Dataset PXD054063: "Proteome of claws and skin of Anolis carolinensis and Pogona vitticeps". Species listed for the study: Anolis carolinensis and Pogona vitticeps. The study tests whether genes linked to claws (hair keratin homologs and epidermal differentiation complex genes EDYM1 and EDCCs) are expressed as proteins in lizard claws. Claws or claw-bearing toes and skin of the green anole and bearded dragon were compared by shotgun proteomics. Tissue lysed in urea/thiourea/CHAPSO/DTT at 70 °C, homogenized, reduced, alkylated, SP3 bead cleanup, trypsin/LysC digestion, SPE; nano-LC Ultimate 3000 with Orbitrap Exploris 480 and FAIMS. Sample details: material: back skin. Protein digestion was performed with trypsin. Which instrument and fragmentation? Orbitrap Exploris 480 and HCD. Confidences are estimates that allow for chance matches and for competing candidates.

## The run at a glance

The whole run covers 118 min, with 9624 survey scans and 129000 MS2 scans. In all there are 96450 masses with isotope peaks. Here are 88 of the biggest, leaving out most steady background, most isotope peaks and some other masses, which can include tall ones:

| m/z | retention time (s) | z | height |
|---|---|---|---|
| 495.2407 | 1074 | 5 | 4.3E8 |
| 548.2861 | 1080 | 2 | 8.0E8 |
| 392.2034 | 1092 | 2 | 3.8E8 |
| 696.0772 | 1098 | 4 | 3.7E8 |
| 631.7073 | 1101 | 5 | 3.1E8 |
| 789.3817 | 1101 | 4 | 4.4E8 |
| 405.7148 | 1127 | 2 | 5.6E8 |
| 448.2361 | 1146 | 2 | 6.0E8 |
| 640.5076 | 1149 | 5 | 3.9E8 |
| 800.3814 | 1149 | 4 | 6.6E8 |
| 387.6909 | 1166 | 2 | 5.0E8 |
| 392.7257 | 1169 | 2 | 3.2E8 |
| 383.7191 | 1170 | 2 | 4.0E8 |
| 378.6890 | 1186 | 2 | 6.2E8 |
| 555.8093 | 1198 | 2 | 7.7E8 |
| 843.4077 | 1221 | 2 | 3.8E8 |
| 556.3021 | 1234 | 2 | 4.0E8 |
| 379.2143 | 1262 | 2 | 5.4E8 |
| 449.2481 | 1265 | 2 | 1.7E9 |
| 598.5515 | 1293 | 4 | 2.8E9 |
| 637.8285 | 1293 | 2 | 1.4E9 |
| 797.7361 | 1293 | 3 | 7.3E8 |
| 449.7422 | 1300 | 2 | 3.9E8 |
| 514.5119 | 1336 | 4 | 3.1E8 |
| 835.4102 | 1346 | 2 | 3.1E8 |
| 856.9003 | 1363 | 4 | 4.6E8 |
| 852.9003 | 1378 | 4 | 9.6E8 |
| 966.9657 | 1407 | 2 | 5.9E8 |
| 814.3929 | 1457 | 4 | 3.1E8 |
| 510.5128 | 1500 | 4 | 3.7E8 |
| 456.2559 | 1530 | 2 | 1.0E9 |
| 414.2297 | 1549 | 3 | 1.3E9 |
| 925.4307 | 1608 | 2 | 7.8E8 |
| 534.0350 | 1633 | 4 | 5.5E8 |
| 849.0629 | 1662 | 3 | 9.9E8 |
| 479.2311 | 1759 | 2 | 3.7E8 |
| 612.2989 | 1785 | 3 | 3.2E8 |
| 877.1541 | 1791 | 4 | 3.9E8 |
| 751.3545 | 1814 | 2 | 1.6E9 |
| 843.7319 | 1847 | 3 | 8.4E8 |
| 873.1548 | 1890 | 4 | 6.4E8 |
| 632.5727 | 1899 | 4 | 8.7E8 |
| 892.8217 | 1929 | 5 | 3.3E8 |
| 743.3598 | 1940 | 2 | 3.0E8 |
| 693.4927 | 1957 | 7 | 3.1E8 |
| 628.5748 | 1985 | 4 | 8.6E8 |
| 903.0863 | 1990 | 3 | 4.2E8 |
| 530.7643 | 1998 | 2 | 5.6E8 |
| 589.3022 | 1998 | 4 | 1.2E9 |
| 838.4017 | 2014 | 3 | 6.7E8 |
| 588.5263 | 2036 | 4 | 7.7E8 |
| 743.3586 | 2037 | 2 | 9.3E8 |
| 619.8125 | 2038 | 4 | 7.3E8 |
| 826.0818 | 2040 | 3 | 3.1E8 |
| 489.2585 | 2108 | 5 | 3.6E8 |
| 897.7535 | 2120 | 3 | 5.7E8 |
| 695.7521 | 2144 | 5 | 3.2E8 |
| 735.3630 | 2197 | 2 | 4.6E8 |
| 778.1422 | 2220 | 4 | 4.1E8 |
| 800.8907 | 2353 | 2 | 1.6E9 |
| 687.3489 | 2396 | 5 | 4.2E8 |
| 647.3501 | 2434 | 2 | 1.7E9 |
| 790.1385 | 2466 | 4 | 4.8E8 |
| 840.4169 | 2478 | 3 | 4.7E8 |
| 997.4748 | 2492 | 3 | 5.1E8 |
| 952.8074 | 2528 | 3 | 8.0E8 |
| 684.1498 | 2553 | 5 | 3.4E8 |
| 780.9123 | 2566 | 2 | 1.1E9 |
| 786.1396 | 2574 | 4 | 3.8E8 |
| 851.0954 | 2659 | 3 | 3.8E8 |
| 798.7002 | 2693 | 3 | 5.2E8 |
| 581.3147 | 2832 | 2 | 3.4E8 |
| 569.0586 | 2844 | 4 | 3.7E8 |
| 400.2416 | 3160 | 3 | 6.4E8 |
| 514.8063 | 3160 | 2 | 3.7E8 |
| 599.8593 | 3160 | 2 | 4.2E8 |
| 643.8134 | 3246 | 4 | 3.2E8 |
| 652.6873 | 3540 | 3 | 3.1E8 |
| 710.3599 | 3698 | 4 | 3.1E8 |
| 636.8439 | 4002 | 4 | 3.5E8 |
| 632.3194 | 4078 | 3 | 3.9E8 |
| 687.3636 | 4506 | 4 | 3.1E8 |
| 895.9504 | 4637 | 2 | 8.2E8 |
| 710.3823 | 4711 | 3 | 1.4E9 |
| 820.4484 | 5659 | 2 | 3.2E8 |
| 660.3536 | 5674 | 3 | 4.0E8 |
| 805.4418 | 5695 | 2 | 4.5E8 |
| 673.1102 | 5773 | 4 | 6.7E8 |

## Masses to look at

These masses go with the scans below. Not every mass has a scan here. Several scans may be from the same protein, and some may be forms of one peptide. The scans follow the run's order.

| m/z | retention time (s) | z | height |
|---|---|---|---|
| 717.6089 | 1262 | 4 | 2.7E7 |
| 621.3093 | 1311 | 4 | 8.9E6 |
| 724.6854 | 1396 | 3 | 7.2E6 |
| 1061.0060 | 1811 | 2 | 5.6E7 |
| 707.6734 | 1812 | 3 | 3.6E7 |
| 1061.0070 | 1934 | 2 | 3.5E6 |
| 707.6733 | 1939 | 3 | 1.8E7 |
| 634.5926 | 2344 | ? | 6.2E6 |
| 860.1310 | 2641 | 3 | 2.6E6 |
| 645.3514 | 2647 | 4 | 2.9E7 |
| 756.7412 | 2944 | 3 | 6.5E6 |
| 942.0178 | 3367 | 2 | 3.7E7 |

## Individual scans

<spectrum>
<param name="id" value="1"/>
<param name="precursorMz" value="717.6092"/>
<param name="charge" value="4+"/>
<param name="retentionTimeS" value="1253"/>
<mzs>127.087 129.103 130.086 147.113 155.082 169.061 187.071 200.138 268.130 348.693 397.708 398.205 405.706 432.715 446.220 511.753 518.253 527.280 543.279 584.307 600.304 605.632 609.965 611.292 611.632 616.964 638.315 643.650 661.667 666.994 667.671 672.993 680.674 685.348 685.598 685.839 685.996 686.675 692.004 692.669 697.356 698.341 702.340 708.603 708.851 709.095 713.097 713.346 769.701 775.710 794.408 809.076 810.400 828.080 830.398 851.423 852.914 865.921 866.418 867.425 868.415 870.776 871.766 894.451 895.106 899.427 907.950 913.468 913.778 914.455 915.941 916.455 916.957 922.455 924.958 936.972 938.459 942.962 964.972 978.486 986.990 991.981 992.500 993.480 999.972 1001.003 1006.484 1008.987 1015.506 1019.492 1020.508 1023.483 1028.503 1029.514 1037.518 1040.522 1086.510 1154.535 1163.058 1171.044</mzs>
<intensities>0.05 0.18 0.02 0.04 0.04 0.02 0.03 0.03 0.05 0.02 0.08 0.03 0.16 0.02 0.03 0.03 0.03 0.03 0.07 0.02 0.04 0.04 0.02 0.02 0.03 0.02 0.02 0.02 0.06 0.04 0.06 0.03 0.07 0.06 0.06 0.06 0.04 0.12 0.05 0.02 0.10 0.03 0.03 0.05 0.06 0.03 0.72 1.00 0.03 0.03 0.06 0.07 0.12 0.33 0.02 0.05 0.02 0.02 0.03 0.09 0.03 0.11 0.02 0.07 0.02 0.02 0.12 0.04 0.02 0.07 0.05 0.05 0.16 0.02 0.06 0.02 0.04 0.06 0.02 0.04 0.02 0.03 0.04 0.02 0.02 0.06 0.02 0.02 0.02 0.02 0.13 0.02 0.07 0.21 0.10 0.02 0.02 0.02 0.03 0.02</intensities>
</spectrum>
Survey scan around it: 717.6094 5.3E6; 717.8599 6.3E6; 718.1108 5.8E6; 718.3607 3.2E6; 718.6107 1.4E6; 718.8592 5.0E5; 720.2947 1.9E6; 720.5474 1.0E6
Candidate peptides:
  EGAKGPRGETGPAGRPGEAGPAGPP(ox)GPP(ox)GEK - likely
Protein: Collagen alpha-1(I) chain isoform X1 (COL1A1, A0A6J0TM70), if the peptide is right
Assigned peaks: 147.11 y1 +K, 446.22 y4 +P(ox)GE, 543.28 y5 +P, 600.30 y6 +G, 713.35 y7 +P(ox), 810.40 y8 +P, 405.71 y8^2, 867.43 y9 +G, 938.46 y10 +A, 518.25 y11^2 +P, 830.40 y18^2, 865.92 y19^2 +A, 914.46 y20^2 +P, 609.97 y20^3, 942.96 y21^2 +G, 993.48 y22^2 +T, 1086.51 y24^2 +GE, 809.08 y26^3 +PR, 828.08 y27^3 +G, 870.78 y28^3 +K, 894.45 y29^3 +A, 913.47 y30^3 +G, 685.35 y30^4, 187.07 b2 +EG, 348.69 b7^2, 1040.52 b11, 852.91 b18^2, 916.96 b20^2 +AG, 611.63 b20^3, 1001.00 b22^2 +PA, 667.67 b22^3, 1029.51 b23^2 +G, 686.68 b23^3, 1163.06 b26^2 +PP(ox)G, 775.71 b26^3, 129.10 y1-18, 130.09 y1-17, 169.06 b2-18, 432.72 b9-18^2, 1023.48 b11-17, 511.75 b11-18^2, 907.95 b20-18^2, 991.98 b22-18^2, 992.50 b22-17^2, 1020.51 b23-18^2, 1154.54 b26-17^2, 713.10 prec-18^4, 127.09 int GP-28, 155.08 int GP, 200.14 int AK, 268.13 int GPP(ox), 685.60 y30^4 iso1, 866.42 y19^2 iso1

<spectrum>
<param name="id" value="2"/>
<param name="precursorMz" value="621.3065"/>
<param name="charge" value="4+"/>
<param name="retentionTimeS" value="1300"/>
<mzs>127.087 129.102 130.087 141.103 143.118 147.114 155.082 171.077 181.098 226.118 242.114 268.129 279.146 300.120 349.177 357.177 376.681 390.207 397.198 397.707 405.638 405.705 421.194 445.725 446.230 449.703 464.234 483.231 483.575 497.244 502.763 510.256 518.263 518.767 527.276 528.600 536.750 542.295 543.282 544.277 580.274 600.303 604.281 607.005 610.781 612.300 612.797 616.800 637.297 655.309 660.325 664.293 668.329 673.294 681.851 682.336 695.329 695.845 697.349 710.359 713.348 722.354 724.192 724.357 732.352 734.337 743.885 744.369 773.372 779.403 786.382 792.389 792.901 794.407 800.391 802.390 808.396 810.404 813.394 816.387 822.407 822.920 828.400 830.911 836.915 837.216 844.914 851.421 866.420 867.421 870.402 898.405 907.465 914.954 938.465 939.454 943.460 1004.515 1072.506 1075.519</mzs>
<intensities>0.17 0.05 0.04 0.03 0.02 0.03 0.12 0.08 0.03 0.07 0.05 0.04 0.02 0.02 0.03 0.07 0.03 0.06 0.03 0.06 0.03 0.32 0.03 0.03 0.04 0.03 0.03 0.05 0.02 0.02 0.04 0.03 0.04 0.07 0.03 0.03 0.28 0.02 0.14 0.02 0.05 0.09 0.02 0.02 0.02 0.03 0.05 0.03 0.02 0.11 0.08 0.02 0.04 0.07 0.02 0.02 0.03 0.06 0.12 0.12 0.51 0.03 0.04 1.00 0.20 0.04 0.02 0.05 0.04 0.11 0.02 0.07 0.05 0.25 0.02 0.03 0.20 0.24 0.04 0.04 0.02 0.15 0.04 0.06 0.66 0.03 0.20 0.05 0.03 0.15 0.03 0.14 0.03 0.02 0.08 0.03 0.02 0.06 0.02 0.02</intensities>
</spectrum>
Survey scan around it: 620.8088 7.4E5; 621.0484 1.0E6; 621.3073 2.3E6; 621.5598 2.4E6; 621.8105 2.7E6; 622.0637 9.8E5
Candidate peptides:
  GPRGETGPAGRPGEAGPAGPP(ox)GPP(ox)GEK - likely
Protein: Collagen alpha-1(I) chain isoform X1 (COL1A1, A0A6J0TM70), if the peptide is right
Assigned peaks: 147.11 y1 +K, 446.23 y4 +P(ox)GE, 543.28 y5 +P, 600.30 y6 +G, 713.35 y7 +P(ox), 357.18 y7^2, 810.40 y8 +P, 405.71 y8^2, 867.42 y9 +G, 938.47 y10 +A, 518.26 y11^2 +P, 155.08 b2 +GP, 497.24 b5 +RGE, 655.31 b7 +TG, 376.68 b8^2 +P, 518.77 b11^2 +AGR, 660.33 b14^2 +PGE, 695.85 b15^2 +A, 464.23 b15^3, 724.36 b16^2 +G, 483.23 b16^3, 808.40 b18^2 +PA, 836.92 b19^2 +G, 1075.52 b24^2, 129.10 y1-18, 130.09 y1-17, 695.33 y7-18, 792.39 y8-18, 792.90 y17-18^2, 580.27 b6-18, 637.30 b7-18, 510.26 b11-17^2, 828.40 b19-17^2, 127.09 a2, 616.80 prec-18^4, 171.08 int P(ox)G, 226.12 int GPA, 268.13 int GPP(ox), 300.12 int P(ox)GE

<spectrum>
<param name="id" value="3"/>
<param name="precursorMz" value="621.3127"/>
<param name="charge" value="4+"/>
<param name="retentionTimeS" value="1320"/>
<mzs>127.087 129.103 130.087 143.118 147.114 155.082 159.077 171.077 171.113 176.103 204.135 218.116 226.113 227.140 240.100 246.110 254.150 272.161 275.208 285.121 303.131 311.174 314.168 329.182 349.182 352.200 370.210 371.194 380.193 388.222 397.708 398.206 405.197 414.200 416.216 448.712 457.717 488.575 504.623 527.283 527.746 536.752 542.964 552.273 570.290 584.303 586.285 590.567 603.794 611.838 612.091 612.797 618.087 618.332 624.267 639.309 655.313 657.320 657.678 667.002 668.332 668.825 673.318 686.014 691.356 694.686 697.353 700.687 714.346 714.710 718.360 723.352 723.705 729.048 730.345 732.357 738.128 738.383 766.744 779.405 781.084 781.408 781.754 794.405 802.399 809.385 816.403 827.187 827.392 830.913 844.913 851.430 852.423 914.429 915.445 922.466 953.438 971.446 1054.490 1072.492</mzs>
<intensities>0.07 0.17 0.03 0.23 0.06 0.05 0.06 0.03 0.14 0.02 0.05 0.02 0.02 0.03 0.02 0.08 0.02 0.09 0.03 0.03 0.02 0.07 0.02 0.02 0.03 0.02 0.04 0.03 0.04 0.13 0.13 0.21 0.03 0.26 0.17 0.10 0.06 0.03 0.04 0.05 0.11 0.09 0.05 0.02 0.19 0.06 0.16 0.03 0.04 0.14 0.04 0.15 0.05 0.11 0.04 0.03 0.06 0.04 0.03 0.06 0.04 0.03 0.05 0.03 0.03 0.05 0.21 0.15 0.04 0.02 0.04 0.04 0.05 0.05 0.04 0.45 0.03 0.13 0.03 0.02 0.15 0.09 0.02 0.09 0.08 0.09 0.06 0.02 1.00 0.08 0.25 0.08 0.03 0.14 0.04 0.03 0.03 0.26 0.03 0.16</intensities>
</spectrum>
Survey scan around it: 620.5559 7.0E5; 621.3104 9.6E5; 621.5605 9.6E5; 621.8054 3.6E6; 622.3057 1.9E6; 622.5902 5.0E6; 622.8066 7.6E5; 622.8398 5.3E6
Candidate peptides:
  GPRGETGPAGRP(ox)GEAGPAGPP(ox)GPPGEK - likely
  GPRGETGP(ox)AGRPGEAGPAGPP(ox)GPPGEK - long shot
Too few site-determining ions to place the modification firmly.
Protein: Collagen alpha-1(I) chain isoform X1 (COL1A1, A0A6J0TM70), if the peptide is right
Assigned peaks under the best match: 147.11 y1 +K, 527.28 y5, 584.30 y6 +G, 697.35 y7 +P(ox), 349.18 y7^2, 794.41 y8 +P, 397.71 y8^2, 851.43 y9 +G, 922.47 y10 +A, 155.08 b2 +GP, 655.31 b7, 668.33 b14^2, 732.36 b16^2 +AG, 488.58 b16^3, 816.40 b18^2 +PA, 844.91 b19^2 +G, 129.10 y1-18, 130.09 y1-17, 723.35 b16-18^2, 127.09 a2

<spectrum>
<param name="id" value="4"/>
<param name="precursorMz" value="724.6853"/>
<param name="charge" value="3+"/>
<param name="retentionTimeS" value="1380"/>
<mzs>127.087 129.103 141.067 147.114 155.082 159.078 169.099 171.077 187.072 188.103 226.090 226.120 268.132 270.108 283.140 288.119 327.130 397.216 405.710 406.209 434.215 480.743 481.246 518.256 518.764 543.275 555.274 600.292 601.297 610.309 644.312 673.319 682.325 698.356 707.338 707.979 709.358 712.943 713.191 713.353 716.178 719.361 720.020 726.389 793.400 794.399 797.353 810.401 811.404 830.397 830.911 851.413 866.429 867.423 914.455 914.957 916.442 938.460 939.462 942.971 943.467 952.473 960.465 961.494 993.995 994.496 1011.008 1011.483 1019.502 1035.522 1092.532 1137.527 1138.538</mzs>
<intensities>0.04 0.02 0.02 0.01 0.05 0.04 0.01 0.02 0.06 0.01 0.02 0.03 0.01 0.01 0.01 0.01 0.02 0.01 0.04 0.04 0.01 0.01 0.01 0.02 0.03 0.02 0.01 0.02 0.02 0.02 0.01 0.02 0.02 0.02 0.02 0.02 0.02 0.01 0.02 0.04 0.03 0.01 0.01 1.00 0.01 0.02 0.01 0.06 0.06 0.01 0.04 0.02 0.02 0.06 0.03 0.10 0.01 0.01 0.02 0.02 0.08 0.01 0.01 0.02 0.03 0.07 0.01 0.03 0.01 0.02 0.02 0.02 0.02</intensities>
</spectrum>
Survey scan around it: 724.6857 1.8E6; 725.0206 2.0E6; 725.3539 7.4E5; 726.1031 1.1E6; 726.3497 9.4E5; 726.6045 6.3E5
Candidate peptides:
  GETGPAGRPGEAGPAGPP(ox)GPP(ox)GEK - likely
Protein: Collagen alpha-1(I) chain isoform X1 (COL1A1, A0A6J0TM70), if the peptide is right
Assigned peaks: 147.11 y1 +K, 543.28 y5, 600.29 y6 +G, 713.35 y7 +P(ox), 810.40 y8 +P, 405.71 y8^2, 867.42 y9 +G, 434.22 y9^2, 938.46 y10 +A, 1035.52 y11 +P, 518.26 y11^2, 1092.53 y12 +G, 830.40 y18^2, 914.46 y20^2 +PA, 942.97 y21^2 +G, 187.07 b2 +GE, 288.12 b3 +T, 1137.53 b13, 129.10 y1-18, 270.11 b3-18, 327.13 b4-18, 644.31 b15-18^2, 673.32 b16-17^2, 159.08 a2, 226.12 int GPA, 268.13 int GPP(ox), 283.14 int GPAG, 406.21 y8^2 iso1, 811.40 y8 iso1, 1138.54 b13 iso1

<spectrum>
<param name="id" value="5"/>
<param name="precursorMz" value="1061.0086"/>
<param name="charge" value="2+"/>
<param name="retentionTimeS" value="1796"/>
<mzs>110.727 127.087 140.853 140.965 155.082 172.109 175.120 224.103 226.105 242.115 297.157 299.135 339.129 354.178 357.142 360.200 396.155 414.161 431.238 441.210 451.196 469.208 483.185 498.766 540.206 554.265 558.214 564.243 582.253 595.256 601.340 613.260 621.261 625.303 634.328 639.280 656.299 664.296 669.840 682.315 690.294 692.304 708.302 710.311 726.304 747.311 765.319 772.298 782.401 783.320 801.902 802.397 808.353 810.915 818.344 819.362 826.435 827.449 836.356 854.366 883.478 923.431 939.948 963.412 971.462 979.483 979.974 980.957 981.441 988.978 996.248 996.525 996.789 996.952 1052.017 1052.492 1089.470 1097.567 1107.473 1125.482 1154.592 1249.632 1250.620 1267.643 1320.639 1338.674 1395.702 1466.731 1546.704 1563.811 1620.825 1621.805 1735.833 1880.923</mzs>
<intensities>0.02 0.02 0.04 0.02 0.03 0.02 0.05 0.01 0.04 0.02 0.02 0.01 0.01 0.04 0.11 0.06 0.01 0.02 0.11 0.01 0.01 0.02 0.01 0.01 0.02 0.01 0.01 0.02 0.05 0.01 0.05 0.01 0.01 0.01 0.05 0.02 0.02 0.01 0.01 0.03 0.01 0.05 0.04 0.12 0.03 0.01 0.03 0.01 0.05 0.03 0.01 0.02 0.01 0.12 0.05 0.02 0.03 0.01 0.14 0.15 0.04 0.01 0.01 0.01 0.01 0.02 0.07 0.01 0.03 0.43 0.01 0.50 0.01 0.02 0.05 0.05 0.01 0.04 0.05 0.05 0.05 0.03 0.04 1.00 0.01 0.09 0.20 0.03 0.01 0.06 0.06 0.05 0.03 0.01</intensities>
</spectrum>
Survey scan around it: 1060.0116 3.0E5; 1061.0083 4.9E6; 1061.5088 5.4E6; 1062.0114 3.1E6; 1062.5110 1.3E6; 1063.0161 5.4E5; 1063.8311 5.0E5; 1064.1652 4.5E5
Candidate peptides:
  GSPGSDGPAGAP(ox)GTP(ox)GPQGIAGQR - very likely
Protein: Collagen alpha-1(I) chain isoform X1 (COL1A1, A0A6J0TM70)
Assigned peaks: 175.12 y1 +R, 360.20 y3 +GQ, 431.24 y4 +A, 601.34 y6 +GI, 883.48 y9 +GPQ, 996.53 y10 +P(ox), 1097.57 y11 +T, 1154.59 y12 +G, 1267.64 y13 +P(ox), 634.33 y13^2, 1338.67 y14 +A, 669.84 y14^2, 1395.70 y15 +G, 1466.73 y16 +A, 1563.81 y17 +P, 782.40 y17^2, 1620.83 y18 +G, 810.92 y18^2, 1735.83 y19 +D, 988.98 y22^2 +PGS, 242.12 b3 +GSP, 299.14 b4 +G, 558.21 b7 +SDG, 726.30 b9 +PA, 783.32 b10 +G, 854.37 b11 +A, 1125.48 b14 +P(ox)GT, 979.48 y10-17, 1249.63 y13-18, 1250.62 y13-17, 801.90 y18-18^2, 802.40 y18-17^2, 979.97 y22-18^2, 224.10 b3-18, 483.19 b6-18, 540.21 b7-18, 708.30 b9-18, 765.32 b10-18, 836.36 b11-18, 1107.47 b14-18, 1052.02 prec-18^2, 1052.49 prec-17^2, 127.09 int PG-28, 155.08 int PG, 297.16 int PAGA, 357.14 int PGSD, 414.16 int PGSDG

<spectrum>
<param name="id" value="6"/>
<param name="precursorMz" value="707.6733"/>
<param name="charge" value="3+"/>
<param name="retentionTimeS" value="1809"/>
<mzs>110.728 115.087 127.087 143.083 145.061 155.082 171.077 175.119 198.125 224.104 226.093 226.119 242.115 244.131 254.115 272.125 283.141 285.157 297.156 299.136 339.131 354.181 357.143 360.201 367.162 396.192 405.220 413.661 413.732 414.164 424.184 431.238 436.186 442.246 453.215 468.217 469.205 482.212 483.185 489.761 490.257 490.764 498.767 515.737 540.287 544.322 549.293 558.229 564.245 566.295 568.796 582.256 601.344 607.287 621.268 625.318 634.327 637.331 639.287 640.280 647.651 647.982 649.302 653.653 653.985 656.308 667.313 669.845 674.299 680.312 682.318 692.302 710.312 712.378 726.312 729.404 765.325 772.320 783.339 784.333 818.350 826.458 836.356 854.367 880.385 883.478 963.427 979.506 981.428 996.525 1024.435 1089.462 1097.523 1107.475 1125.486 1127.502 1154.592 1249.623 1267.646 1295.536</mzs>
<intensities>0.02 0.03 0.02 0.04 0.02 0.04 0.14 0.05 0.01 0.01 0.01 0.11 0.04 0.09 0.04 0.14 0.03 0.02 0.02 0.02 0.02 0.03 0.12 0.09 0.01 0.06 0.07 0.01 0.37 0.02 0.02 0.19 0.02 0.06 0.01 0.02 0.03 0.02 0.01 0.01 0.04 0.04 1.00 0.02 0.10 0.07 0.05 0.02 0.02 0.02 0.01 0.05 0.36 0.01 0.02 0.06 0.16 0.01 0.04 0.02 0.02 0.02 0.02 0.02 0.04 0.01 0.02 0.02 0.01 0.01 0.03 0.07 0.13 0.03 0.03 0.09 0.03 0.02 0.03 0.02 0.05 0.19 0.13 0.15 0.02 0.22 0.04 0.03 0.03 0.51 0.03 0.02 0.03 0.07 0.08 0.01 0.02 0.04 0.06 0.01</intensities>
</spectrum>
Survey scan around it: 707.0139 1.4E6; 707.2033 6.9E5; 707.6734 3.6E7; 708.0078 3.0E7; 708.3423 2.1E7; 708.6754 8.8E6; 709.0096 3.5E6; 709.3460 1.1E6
Same neutral mass as scan 5, in a different charge state and at about the same time. Recurring here: scan 5's y4, y6, y9, y10, y12, y13, y13^2 and y14^2.
Candidate peptides:
  GSPGSDGPAGAP(ox)GTP(ox)GPQGIAGQR - very likely
Protein: Collagen alpha-1(I) chain isoform X1 (COL1A1, A0A6J0TM70)
Assigned peaks: 175.12 y1 +R, 360.20 y3 +GQ, 431.24 y4 +A, 544.32 y5 +I, 601.34 y6 +G, 729.40 y7 +Q, 826.46 y8 +P, 413.73 y8^2, 883.48 y9 +G, 442.25 y9^2, 996.53 y10 +P(ox), 498.77 y10^2, 549.29 y11^2 +T, 1154.59 y12 +G, 1267.65 y13 +P(ox), 634.33 y13^2, 669.85 y14^2 +A, 145.06 b2 +GS, 242.12 b3 +P, 299.14 b4 +G, 726.31 b9, 854.37 b11 +GA, 1024.44 b13 +P(ox)G, 1125.49 b14 +T, 712.38 y7-17, 405.22 y8-17^2, 979.51 y10-17, 490.26 y10-17^2, 540.29 y11-18^2, 568.80 y12-18^2, 1249.62 y13-18, 625.32 y13-18^2, 224.10 b3-18, 483.19 b6-18, 765.33 b10-18, 836.36 b11-18, 1107.48 b14-18, 127.09 int PG-28, 143.08 int P(ox)G-28, 155.08 int PG, 171.08 int P(ox)G, 198.13 int PQ-28, 226.12 int PQ, 254.12 int P(ox)GT-18, 272.13 int P(ox)GT, 283.14 int GPQ, 297.16 int PAGA, 357.14 int PGSD, 396.19 int P(ox)GPQ, 414.16 int PGSDG, 453.22 int P(ox)GPQG, 566.30 int P(ox)GPQGI

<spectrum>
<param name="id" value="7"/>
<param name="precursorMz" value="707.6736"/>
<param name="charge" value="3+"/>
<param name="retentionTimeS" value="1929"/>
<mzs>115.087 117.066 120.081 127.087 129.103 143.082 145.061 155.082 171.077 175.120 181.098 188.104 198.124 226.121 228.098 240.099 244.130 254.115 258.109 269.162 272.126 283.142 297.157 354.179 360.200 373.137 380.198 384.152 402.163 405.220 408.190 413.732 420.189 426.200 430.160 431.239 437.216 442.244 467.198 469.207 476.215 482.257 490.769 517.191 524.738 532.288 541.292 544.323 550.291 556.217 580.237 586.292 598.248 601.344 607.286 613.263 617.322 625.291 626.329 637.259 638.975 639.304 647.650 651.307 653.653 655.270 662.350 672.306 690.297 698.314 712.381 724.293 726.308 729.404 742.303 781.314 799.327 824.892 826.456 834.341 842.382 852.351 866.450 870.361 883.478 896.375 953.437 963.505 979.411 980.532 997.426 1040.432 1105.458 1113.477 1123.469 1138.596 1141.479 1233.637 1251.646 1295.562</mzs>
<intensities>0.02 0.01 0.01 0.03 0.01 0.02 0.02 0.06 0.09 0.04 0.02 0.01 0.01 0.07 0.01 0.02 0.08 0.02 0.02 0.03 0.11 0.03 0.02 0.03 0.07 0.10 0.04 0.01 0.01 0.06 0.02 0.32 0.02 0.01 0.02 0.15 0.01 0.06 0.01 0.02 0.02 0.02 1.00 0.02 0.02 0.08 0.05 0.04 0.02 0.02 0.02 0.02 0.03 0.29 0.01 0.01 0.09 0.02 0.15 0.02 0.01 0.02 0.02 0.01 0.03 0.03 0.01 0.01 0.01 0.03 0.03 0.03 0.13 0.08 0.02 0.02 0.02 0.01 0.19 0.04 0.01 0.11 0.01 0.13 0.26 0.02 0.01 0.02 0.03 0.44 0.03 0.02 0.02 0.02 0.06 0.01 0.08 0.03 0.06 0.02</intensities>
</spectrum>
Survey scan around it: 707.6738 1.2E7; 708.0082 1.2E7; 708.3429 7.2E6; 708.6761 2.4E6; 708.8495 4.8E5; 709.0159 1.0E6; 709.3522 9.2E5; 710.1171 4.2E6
Same precursor as scan 6, but 2 min later. A modification may sit on another residue here, which would move the fragments between the two sites. Shared peaks include that scan's y4, y5, y6, y7, y8, y8^2, y9 and y9^2.
Candidate peptides:
  GSP(ox)GSDGPAGAP(ox)GTPGPQGIAGQR - very likely
Protein: Collagen alpha-1(I) chain isoform X1 (COL1A1, A0A6J0TM70)
Assigned peaks: 175.12 y1 +R, 360.20 y3 +GQ, 431.24 y4 +A, 544.32 y5 +I, 601.34 y6 +G, 729.40 y7 +Q, 826.46 y8 +P, 413.73 y8^2, 883.48 y9 +G, 442.24 y9^2, 980.53 y10 +P, 490.77 y10^2, 541.29 y11^2 +T, 1138.60 y12 +G, 1251.65 y13 +P(ox), 626.33 y13^2, 145.06 b2 +GS, 258.11 b3 +P(ox), 402.16 b5 +GS, 517.19 b6 +D, 742.30 b9 +GPA, 799.33 b10 +G, 870.36 b11 +A, 1040.43 b13 +P(ox)G, 1141.48 b14 +T, 1295.56 b16 +PG, 712.38 y7-17, 405.22 y8-17^2, 866.45 y9-17, 963.51 y10-17, 482.26 y10-17^2, 532.29 y11-18^2, 1233.64 y13-18, 617.32 y13-18^2, 240.10 b3-18, 384.15 b5-18, 724.29 b9-18, 781.31 b10-18, 852.35 b11-18, 1123.47 b14-18, 117.07 a2, 127.09 int GP-28, 143.08 int P(ox)G-28, 155.08 int GP, 171.08 int P(ox)G, 198.12 int PQ-28, 226.12 int PQ, 254.12 int P(ox)GT-18, 272.13 int P(ox)GT, 283.14 int GPQ, 297.16 int PAGA, 373.14 int P(ox)GSD, 380.20 int PGPQ, 426.20 int P(ox)GTPG, 430.16 int P(ox)GSDG, 437.22 int PGPQG

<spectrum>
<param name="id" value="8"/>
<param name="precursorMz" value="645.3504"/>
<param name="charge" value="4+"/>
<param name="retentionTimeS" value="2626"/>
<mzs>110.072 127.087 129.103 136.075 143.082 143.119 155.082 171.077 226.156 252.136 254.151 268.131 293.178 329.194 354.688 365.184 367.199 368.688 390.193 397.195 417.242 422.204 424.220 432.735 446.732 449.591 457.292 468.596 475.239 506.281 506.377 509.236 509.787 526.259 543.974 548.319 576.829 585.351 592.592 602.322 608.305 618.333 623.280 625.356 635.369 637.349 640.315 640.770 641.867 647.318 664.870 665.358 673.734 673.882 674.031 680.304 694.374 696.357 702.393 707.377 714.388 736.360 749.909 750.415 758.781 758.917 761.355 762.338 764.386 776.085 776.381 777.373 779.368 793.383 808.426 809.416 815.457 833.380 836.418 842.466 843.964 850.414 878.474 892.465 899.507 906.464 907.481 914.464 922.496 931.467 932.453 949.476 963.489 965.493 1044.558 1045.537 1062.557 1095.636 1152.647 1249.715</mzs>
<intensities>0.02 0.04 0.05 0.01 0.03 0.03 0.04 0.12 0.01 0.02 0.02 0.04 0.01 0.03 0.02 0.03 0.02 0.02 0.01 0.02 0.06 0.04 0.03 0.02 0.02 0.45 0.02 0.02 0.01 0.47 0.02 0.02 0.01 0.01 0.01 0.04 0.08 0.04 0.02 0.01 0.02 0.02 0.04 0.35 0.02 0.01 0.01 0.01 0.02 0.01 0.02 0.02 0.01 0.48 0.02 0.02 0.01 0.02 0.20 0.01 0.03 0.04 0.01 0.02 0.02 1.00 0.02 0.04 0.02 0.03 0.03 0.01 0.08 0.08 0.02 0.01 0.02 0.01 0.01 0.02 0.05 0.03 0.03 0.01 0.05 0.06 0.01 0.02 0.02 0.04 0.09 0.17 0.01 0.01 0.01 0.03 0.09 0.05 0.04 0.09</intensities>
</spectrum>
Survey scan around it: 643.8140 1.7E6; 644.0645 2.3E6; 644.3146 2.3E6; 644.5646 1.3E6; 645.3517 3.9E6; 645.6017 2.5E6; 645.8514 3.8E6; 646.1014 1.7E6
Candidate peptides:
  VGPP(ox)GPSGNIGLP(ox)GPPGPVGKEGAKGPR - very likely
Protein: Collagen alpha-1(I) chain isoform X1 (COL1A1, A0A6J0TM70)
Assigned peaks: 329.19 y3 +GPR, 457.29 y4 +K, 585.35 y6 +GA, 293.18 y6^2, 714.39 y7 +E, 899.51 y9 +GK, 1095.64 y11 +PV, 548.32 y11^2, 1152.65 y12 +G, 576.83 y12^2, 1249.72 y13 +P, 625.36 y13^2, 417.24 y13^3, 673.88 y14^2 +P, 449.59 y14^3, 702.39 y15^2 +G, 468.60 y15^3, 758.92 y16^2 +P(ox), 506.28 y16^3, 815.46 y17^2 +L, 543.97 y17^3, 843.96 y18^2 +G, 254.15 b3 +VGP, 367.20 b4 +P(ox), 424.22 b5 +G, 608.31 b7 +PS, 779.37 b9 +GN, 892.47 b10 +I, 949.48 b11 +G, 1062.56 b12 +L, 664.87 y14-18^2, 749.91 y16-18^2, 647.32 b8-18, 761.36 b9-18, 762.34 b9-17, 931.47 b11-18, 932.45 b11-17, 1044.56 b12-18, 1045.54 b12-17, 129.10 a2, 226.16 a3, 127.09 int GP-28, 143.08 int P(ox)G-28, 155.08 int GP, 171.08 int P(ox)G, 252.14 int GPP, 268.13 int GPP(ox), 365.18 int PP(ox)GP, 422.20 int P(ox)GPPG, 509.24 int PP(ox)GPSG, 526.26 int PSGNIG, 750.42 y16-18^2 iso1

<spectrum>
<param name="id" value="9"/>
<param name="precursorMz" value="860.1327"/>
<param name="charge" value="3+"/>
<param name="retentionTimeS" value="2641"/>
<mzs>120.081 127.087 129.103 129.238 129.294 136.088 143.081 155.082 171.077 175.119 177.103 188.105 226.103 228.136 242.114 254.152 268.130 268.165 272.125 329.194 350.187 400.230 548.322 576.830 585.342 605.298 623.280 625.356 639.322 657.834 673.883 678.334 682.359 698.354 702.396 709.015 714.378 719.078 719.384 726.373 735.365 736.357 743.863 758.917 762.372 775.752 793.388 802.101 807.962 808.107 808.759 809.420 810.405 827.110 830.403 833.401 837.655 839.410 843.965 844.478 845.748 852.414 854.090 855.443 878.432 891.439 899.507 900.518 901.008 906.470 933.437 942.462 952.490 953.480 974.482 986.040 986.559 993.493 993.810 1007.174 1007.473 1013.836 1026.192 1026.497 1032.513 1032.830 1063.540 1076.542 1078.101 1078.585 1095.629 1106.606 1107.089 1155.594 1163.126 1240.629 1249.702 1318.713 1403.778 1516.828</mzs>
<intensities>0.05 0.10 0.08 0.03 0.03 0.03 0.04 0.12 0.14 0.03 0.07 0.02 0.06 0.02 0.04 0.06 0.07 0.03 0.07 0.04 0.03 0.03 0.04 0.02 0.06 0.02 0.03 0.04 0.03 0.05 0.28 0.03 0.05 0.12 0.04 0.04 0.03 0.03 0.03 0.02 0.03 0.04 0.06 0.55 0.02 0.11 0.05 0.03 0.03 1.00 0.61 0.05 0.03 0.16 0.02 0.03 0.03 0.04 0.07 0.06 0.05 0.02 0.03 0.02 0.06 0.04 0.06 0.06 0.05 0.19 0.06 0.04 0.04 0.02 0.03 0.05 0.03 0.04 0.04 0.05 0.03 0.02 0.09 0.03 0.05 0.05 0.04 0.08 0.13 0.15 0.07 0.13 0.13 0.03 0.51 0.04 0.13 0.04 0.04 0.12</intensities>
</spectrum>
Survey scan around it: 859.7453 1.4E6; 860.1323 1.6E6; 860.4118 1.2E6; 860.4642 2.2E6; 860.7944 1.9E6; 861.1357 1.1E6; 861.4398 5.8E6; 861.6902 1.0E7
Same neutral mass as scan 8, in a different charge state and at about the same time. Recurring here: that scan's y11^2, y12^2, y13, y13^2, y14^2, y15^2, y16^2 and y18^2.
Candidate peptides:
  VGPP(ox)GPSGNIGLP(ox)GPPGPVGKEGAKGPR - very likely
Protein: Collagen alpha-1(I) chain isoform X1 (COL1A1, A0A6J0TM70)
Assigned peaks: 175.12 y1 +R, 329.19 y3 +GP, 585.34 y6 +GAK, 899.51 y9 +GKE, 1095.63 y11 +PV, 548.32 y11^2, 576.83 y12^2 +G, 1249.70 y13 +P, 625.36 y13^2, 673.88 y14^2 +P, 1403.78 y15 +G, 702.40 y15^2, 1516.83 y16 +P(ox), 758.92 y16^2, 843.97 y18^2 +GL, 900.52 y19^2 +I, 986.04 y21^2 +GN, 1078.10 y23^2 +PS, 1106.61 y24^2 +G, 1163.13 y25^2 +P(ox), 775.75 y25^3, 808.11 y26^3 +P, 827.11 y27^3 +G, 254.15 b3 +VGP, 129.10 a2, 242.11 int GPS, 268.13 int GPP(ox)

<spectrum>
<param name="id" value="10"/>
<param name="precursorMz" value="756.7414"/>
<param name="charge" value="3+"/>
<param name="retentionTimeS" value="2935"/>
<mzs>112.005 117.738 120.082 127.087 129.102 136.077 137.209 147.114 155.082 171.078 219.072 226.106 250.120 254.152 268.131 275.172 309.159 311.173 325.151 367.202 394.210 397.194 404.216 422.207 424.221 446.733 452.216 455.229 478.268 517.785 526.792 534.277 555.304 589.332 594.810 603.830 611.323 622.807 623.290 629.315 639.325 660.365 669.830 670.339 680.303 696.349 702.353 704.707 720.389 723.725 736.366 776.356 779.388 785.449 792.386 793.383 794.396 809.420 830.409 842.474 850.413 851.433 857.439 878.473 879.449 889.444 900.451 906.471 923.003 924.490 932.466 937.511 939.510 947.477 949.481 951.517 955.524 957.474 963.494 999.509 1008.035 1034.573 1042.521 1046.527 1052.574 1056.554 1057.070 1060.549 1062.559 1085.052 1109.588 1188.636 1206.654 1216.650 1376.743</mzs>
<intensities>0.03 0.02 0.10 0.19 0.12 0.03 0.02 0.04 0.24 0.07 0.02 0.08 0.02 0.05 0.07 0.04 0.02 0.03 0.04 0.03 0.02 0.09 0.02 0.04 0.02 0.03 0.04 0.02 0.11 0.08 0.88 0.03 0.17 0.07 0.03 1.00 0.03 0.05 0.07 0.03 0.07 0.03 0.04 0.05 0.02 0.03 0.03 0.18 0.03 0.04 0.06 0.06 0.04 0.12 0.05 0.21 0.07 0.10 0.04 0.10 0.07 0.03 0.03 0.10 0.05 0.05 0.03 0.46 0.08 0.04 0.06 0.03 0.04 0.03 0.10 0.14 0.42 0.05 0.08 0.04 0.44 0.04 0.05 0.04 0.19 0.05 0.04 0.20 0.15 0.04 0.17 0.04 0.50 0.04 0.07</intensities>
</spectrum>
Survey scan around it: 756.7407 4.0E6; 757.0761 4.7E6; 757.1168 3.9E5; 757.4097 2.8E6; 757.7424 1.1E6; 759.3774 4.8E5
Compared with scan 8, the neutral mass is about 310.17 Da lighter. Shared peaks include that scan's b3, b4, b5, b11 and b12. Moved by the same mass: that scan's y6 to 275.17 (y3 here), y7 to 404.22 (y4 here), y9 to 589.33 (y6 here), y11 to 785.45 (y8 here), y12 to 842.47 (y9 here).
Candidate peptides:
  VGPP(ox)GPSGNIGLPGPP(ox)GPVGKEGAK - very likely
Protein: Collagen alpha-1(I) chain isoform X1 (COL1A1, A0A6J0TM70)
Assigned peaks: 147.11 y1 +K, 275.17 y3 +GA, 404.22 y4 +E, 589.33 y6 +GK, 785.45 y8 +PV, 842.47 y9 +G, 955.52 y10 +P(ox), 478.27 y10^2, 1052.57 y11 +P, 526.79 y11^2, 1109.59 y12 +G, 555.30 y12^2, 1206.65 y13 +P, 603.83 y13^2, 660.37 y14^2 +L, 1376.74 y15 +G, 923.00 y20^2, 951.52 y21^2 +G, 1008.04 y22^2 +P(ox), 1056.55 y23^2 +P, 704.71 y23^3, 254.15 b3 +VGP, 367.20 b4 +P(ox), 424.22 b5 +G, 949.48 b11, 1062.56 b12 +L, 1216.65 b14 +PG, 937.51 y10-18, 1034.57 y11-18, 517.79 y11-18^2, 1188.64 y13-18, 999.51 y22-17^2, 932.47 b11-17, 924.49 b21-17^2, 129.10 a2, 127.09 int GP-28, 155.08 int GP, 171.08 int P(ox)G, 268.13 int GPP(ox), 311.17 int GPVG, 325.15 int GPP(ox)G, 422.21 int PGPP(ox)G, 452.22 int PP(ox)GPS

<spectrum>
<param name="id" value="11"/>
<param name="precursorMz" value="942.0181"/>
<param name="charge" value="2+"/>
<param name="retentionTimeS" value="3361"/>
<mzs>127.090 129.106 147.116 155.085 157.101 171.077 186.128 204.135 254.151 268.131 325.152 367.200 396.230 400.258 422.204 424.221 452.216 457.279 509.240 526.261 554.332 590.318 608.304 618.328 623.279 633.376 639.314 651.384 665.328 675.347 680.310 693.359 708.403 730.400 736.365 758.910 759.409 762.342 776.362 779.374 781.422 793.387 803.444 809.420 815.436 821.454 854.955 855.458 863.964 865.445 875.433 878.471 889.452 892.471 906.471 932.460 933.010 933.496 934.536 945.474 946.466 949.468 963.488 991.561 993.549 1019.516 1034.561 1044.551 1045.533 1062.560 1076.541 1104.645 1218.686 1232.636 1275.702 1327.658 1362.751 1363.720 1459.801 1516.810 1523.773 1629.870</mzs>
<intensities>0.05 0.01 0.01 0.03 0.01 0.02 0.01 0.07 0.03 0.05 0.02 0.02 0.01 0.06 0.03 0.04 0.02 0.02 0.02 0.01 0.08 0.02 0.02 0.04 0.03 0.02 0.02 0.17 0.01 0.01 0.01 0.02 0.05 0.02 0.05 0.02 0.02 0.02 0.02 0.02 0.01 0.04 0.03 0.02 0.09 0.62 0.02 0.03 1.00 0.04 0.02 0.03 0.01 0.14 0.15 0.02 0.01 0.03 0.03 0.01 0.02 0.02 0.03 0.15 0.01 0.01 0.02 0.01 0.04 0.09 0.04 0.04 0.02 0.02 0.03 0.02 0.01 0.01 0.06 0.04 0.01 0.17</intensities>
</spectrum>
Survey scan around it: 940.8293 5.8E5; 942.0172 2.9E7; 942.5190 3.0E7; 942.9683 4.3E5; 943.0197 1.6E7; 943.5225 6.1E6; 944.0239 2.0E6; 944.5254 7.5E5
Compared with scan 10, the neutral mass is about 385.18 Da lighter. The peaks in common include scan 10's b3, b4, b5, b11 and b12. Shifted by that mass, divided by the ion's charge: that scan's y8 to 400.26 (y4 here), y15 to 991.56 (y11 here), y20^2 to 730.40 (y16^2 here), y21^2 to 758.91 (y17^2 here), y22^2 to 815.44 (y18^2 here).
Candidate peptides:
  VGPP(ox)GPSGNIGLP(ox)GPPGPVGK - very likely
Protein: Collagen alpha-1(I) chain isoform X1 (COL1A1, A0A6J0TM70)
Assigned peaks: 204.14 y2 +GK, 400.26 y4 +PV, 457.28 y5 +G, 554.33 y6 +P, 651.38 y7 +P, 708.40 y8 +G, 821.45 y9 +P(ox), 934.54 y10 +L, 991.56 y11 +G, 1104.65 y12 +I, 1218.69 y13 +N, 1275.70 y14 +G, 1362.75 y15 +S, 1459.80 y16 +P, 730.40 y16^2, 1516.81 y17 +G, 758.91 y17^2, 1629.87 y18 +P(ox), 815.44 y18^2, 863.96 y19^2 +P, 892.47 y20^2 +G, 254.15 b3 +VGP, 367.20 b4 +P(ox), 424.22 b5 +G, 608.30 b7 +PS, 665.33 b8 +G, 779.37 b9 +N, 949.47 b11 +IG, 1062.56 b12 +L, 1232.64 b14 +P(ox)G, 854.96 y19-18^2, 855.46 y19-17^2, 762.34 b9-17, 875.43 b10-17, 932.46 b11-17, 1044.55 b12-18, 1045.53 b12-17, 1034.56 a12, 933.01 prec-18^2, 933.50 prec-17^2, 171.08 int P(ox)G, 268.13 int GPP(ox), 325.15 int GPP(ox)G, 422.20 int P(ox)GPPG, 452.22 int PP(ox)GPS, 509.24 int PP(ox)GPSG, 526.26 int PSGNIG, 759.41 y17^2 iso1

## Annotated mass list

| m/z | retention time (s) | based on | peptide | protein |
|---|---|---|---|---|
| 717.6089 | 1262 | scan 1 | EGAKGPRGETGPAGRPGEAGPAGPP(ox)GPP(ox)GEK (uncertain) | COL1A1, if the peptide is right |
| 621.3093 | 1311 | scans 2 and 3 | GPRGETGPAGRPGEAGPAGPP(ox)GPP(ox)GEK (uncertain) | COL1A1, if the peptide is right |
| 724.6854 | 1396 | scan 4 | GETGPAGRPGEAGPAGPP(ox)GPP(ox)GEK (uncertain) | COL1A1, if the peptide is right |
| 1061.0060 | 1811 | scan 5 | GSPGSDGPAGAP(ox)GTP(ox)GPQGIAGQR | COL1A1 |
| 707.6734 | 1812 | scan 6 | GSPGSDGPAGAP(ox)GTP(ox)GPQGIAGQR | COL1A1 |
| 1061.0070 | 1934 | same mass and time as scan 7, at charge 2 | GSP(ox)GSDGPAGAP(ox)GTPGPQGIAGQR | COL1A1 |
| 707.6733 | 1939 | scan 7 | GSP(ox)GSDGPAGAP(ox)GTPGPQGIAGQR | COL1A1 |
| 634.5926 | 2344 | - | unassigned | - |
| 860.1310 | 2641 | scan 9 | VGPP(ox)GPSGNIGLP(ox)GPPGPVGKEGAKGPR | COL1A1 |
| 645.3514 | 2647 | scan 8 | VGPP(ox)GPSGNIGLP(ox)GPPGPVGKEGAKGPR | COL1A1 |
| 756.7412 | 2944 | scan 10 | VGPP(ox)GPSGNIGLPGPP(ox)GPVGKEGAK | COL1A1 |
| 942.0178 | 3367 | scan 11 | VGPP(ox)GPSGNIGLP(ox)GPPGPVGK | COL1A1 |

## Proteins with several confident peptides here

- Scans 5, 6, 7, 8, 9, 10 and 11: 4 peptides of Collagen alpha-1(I) chain isoform X1 (COL1A1, A0A6J0TM70). These scans cover residues 873-900 and 925-948 of its 1453 residues. Scans 1, 2, 3 and 4 may belong here too.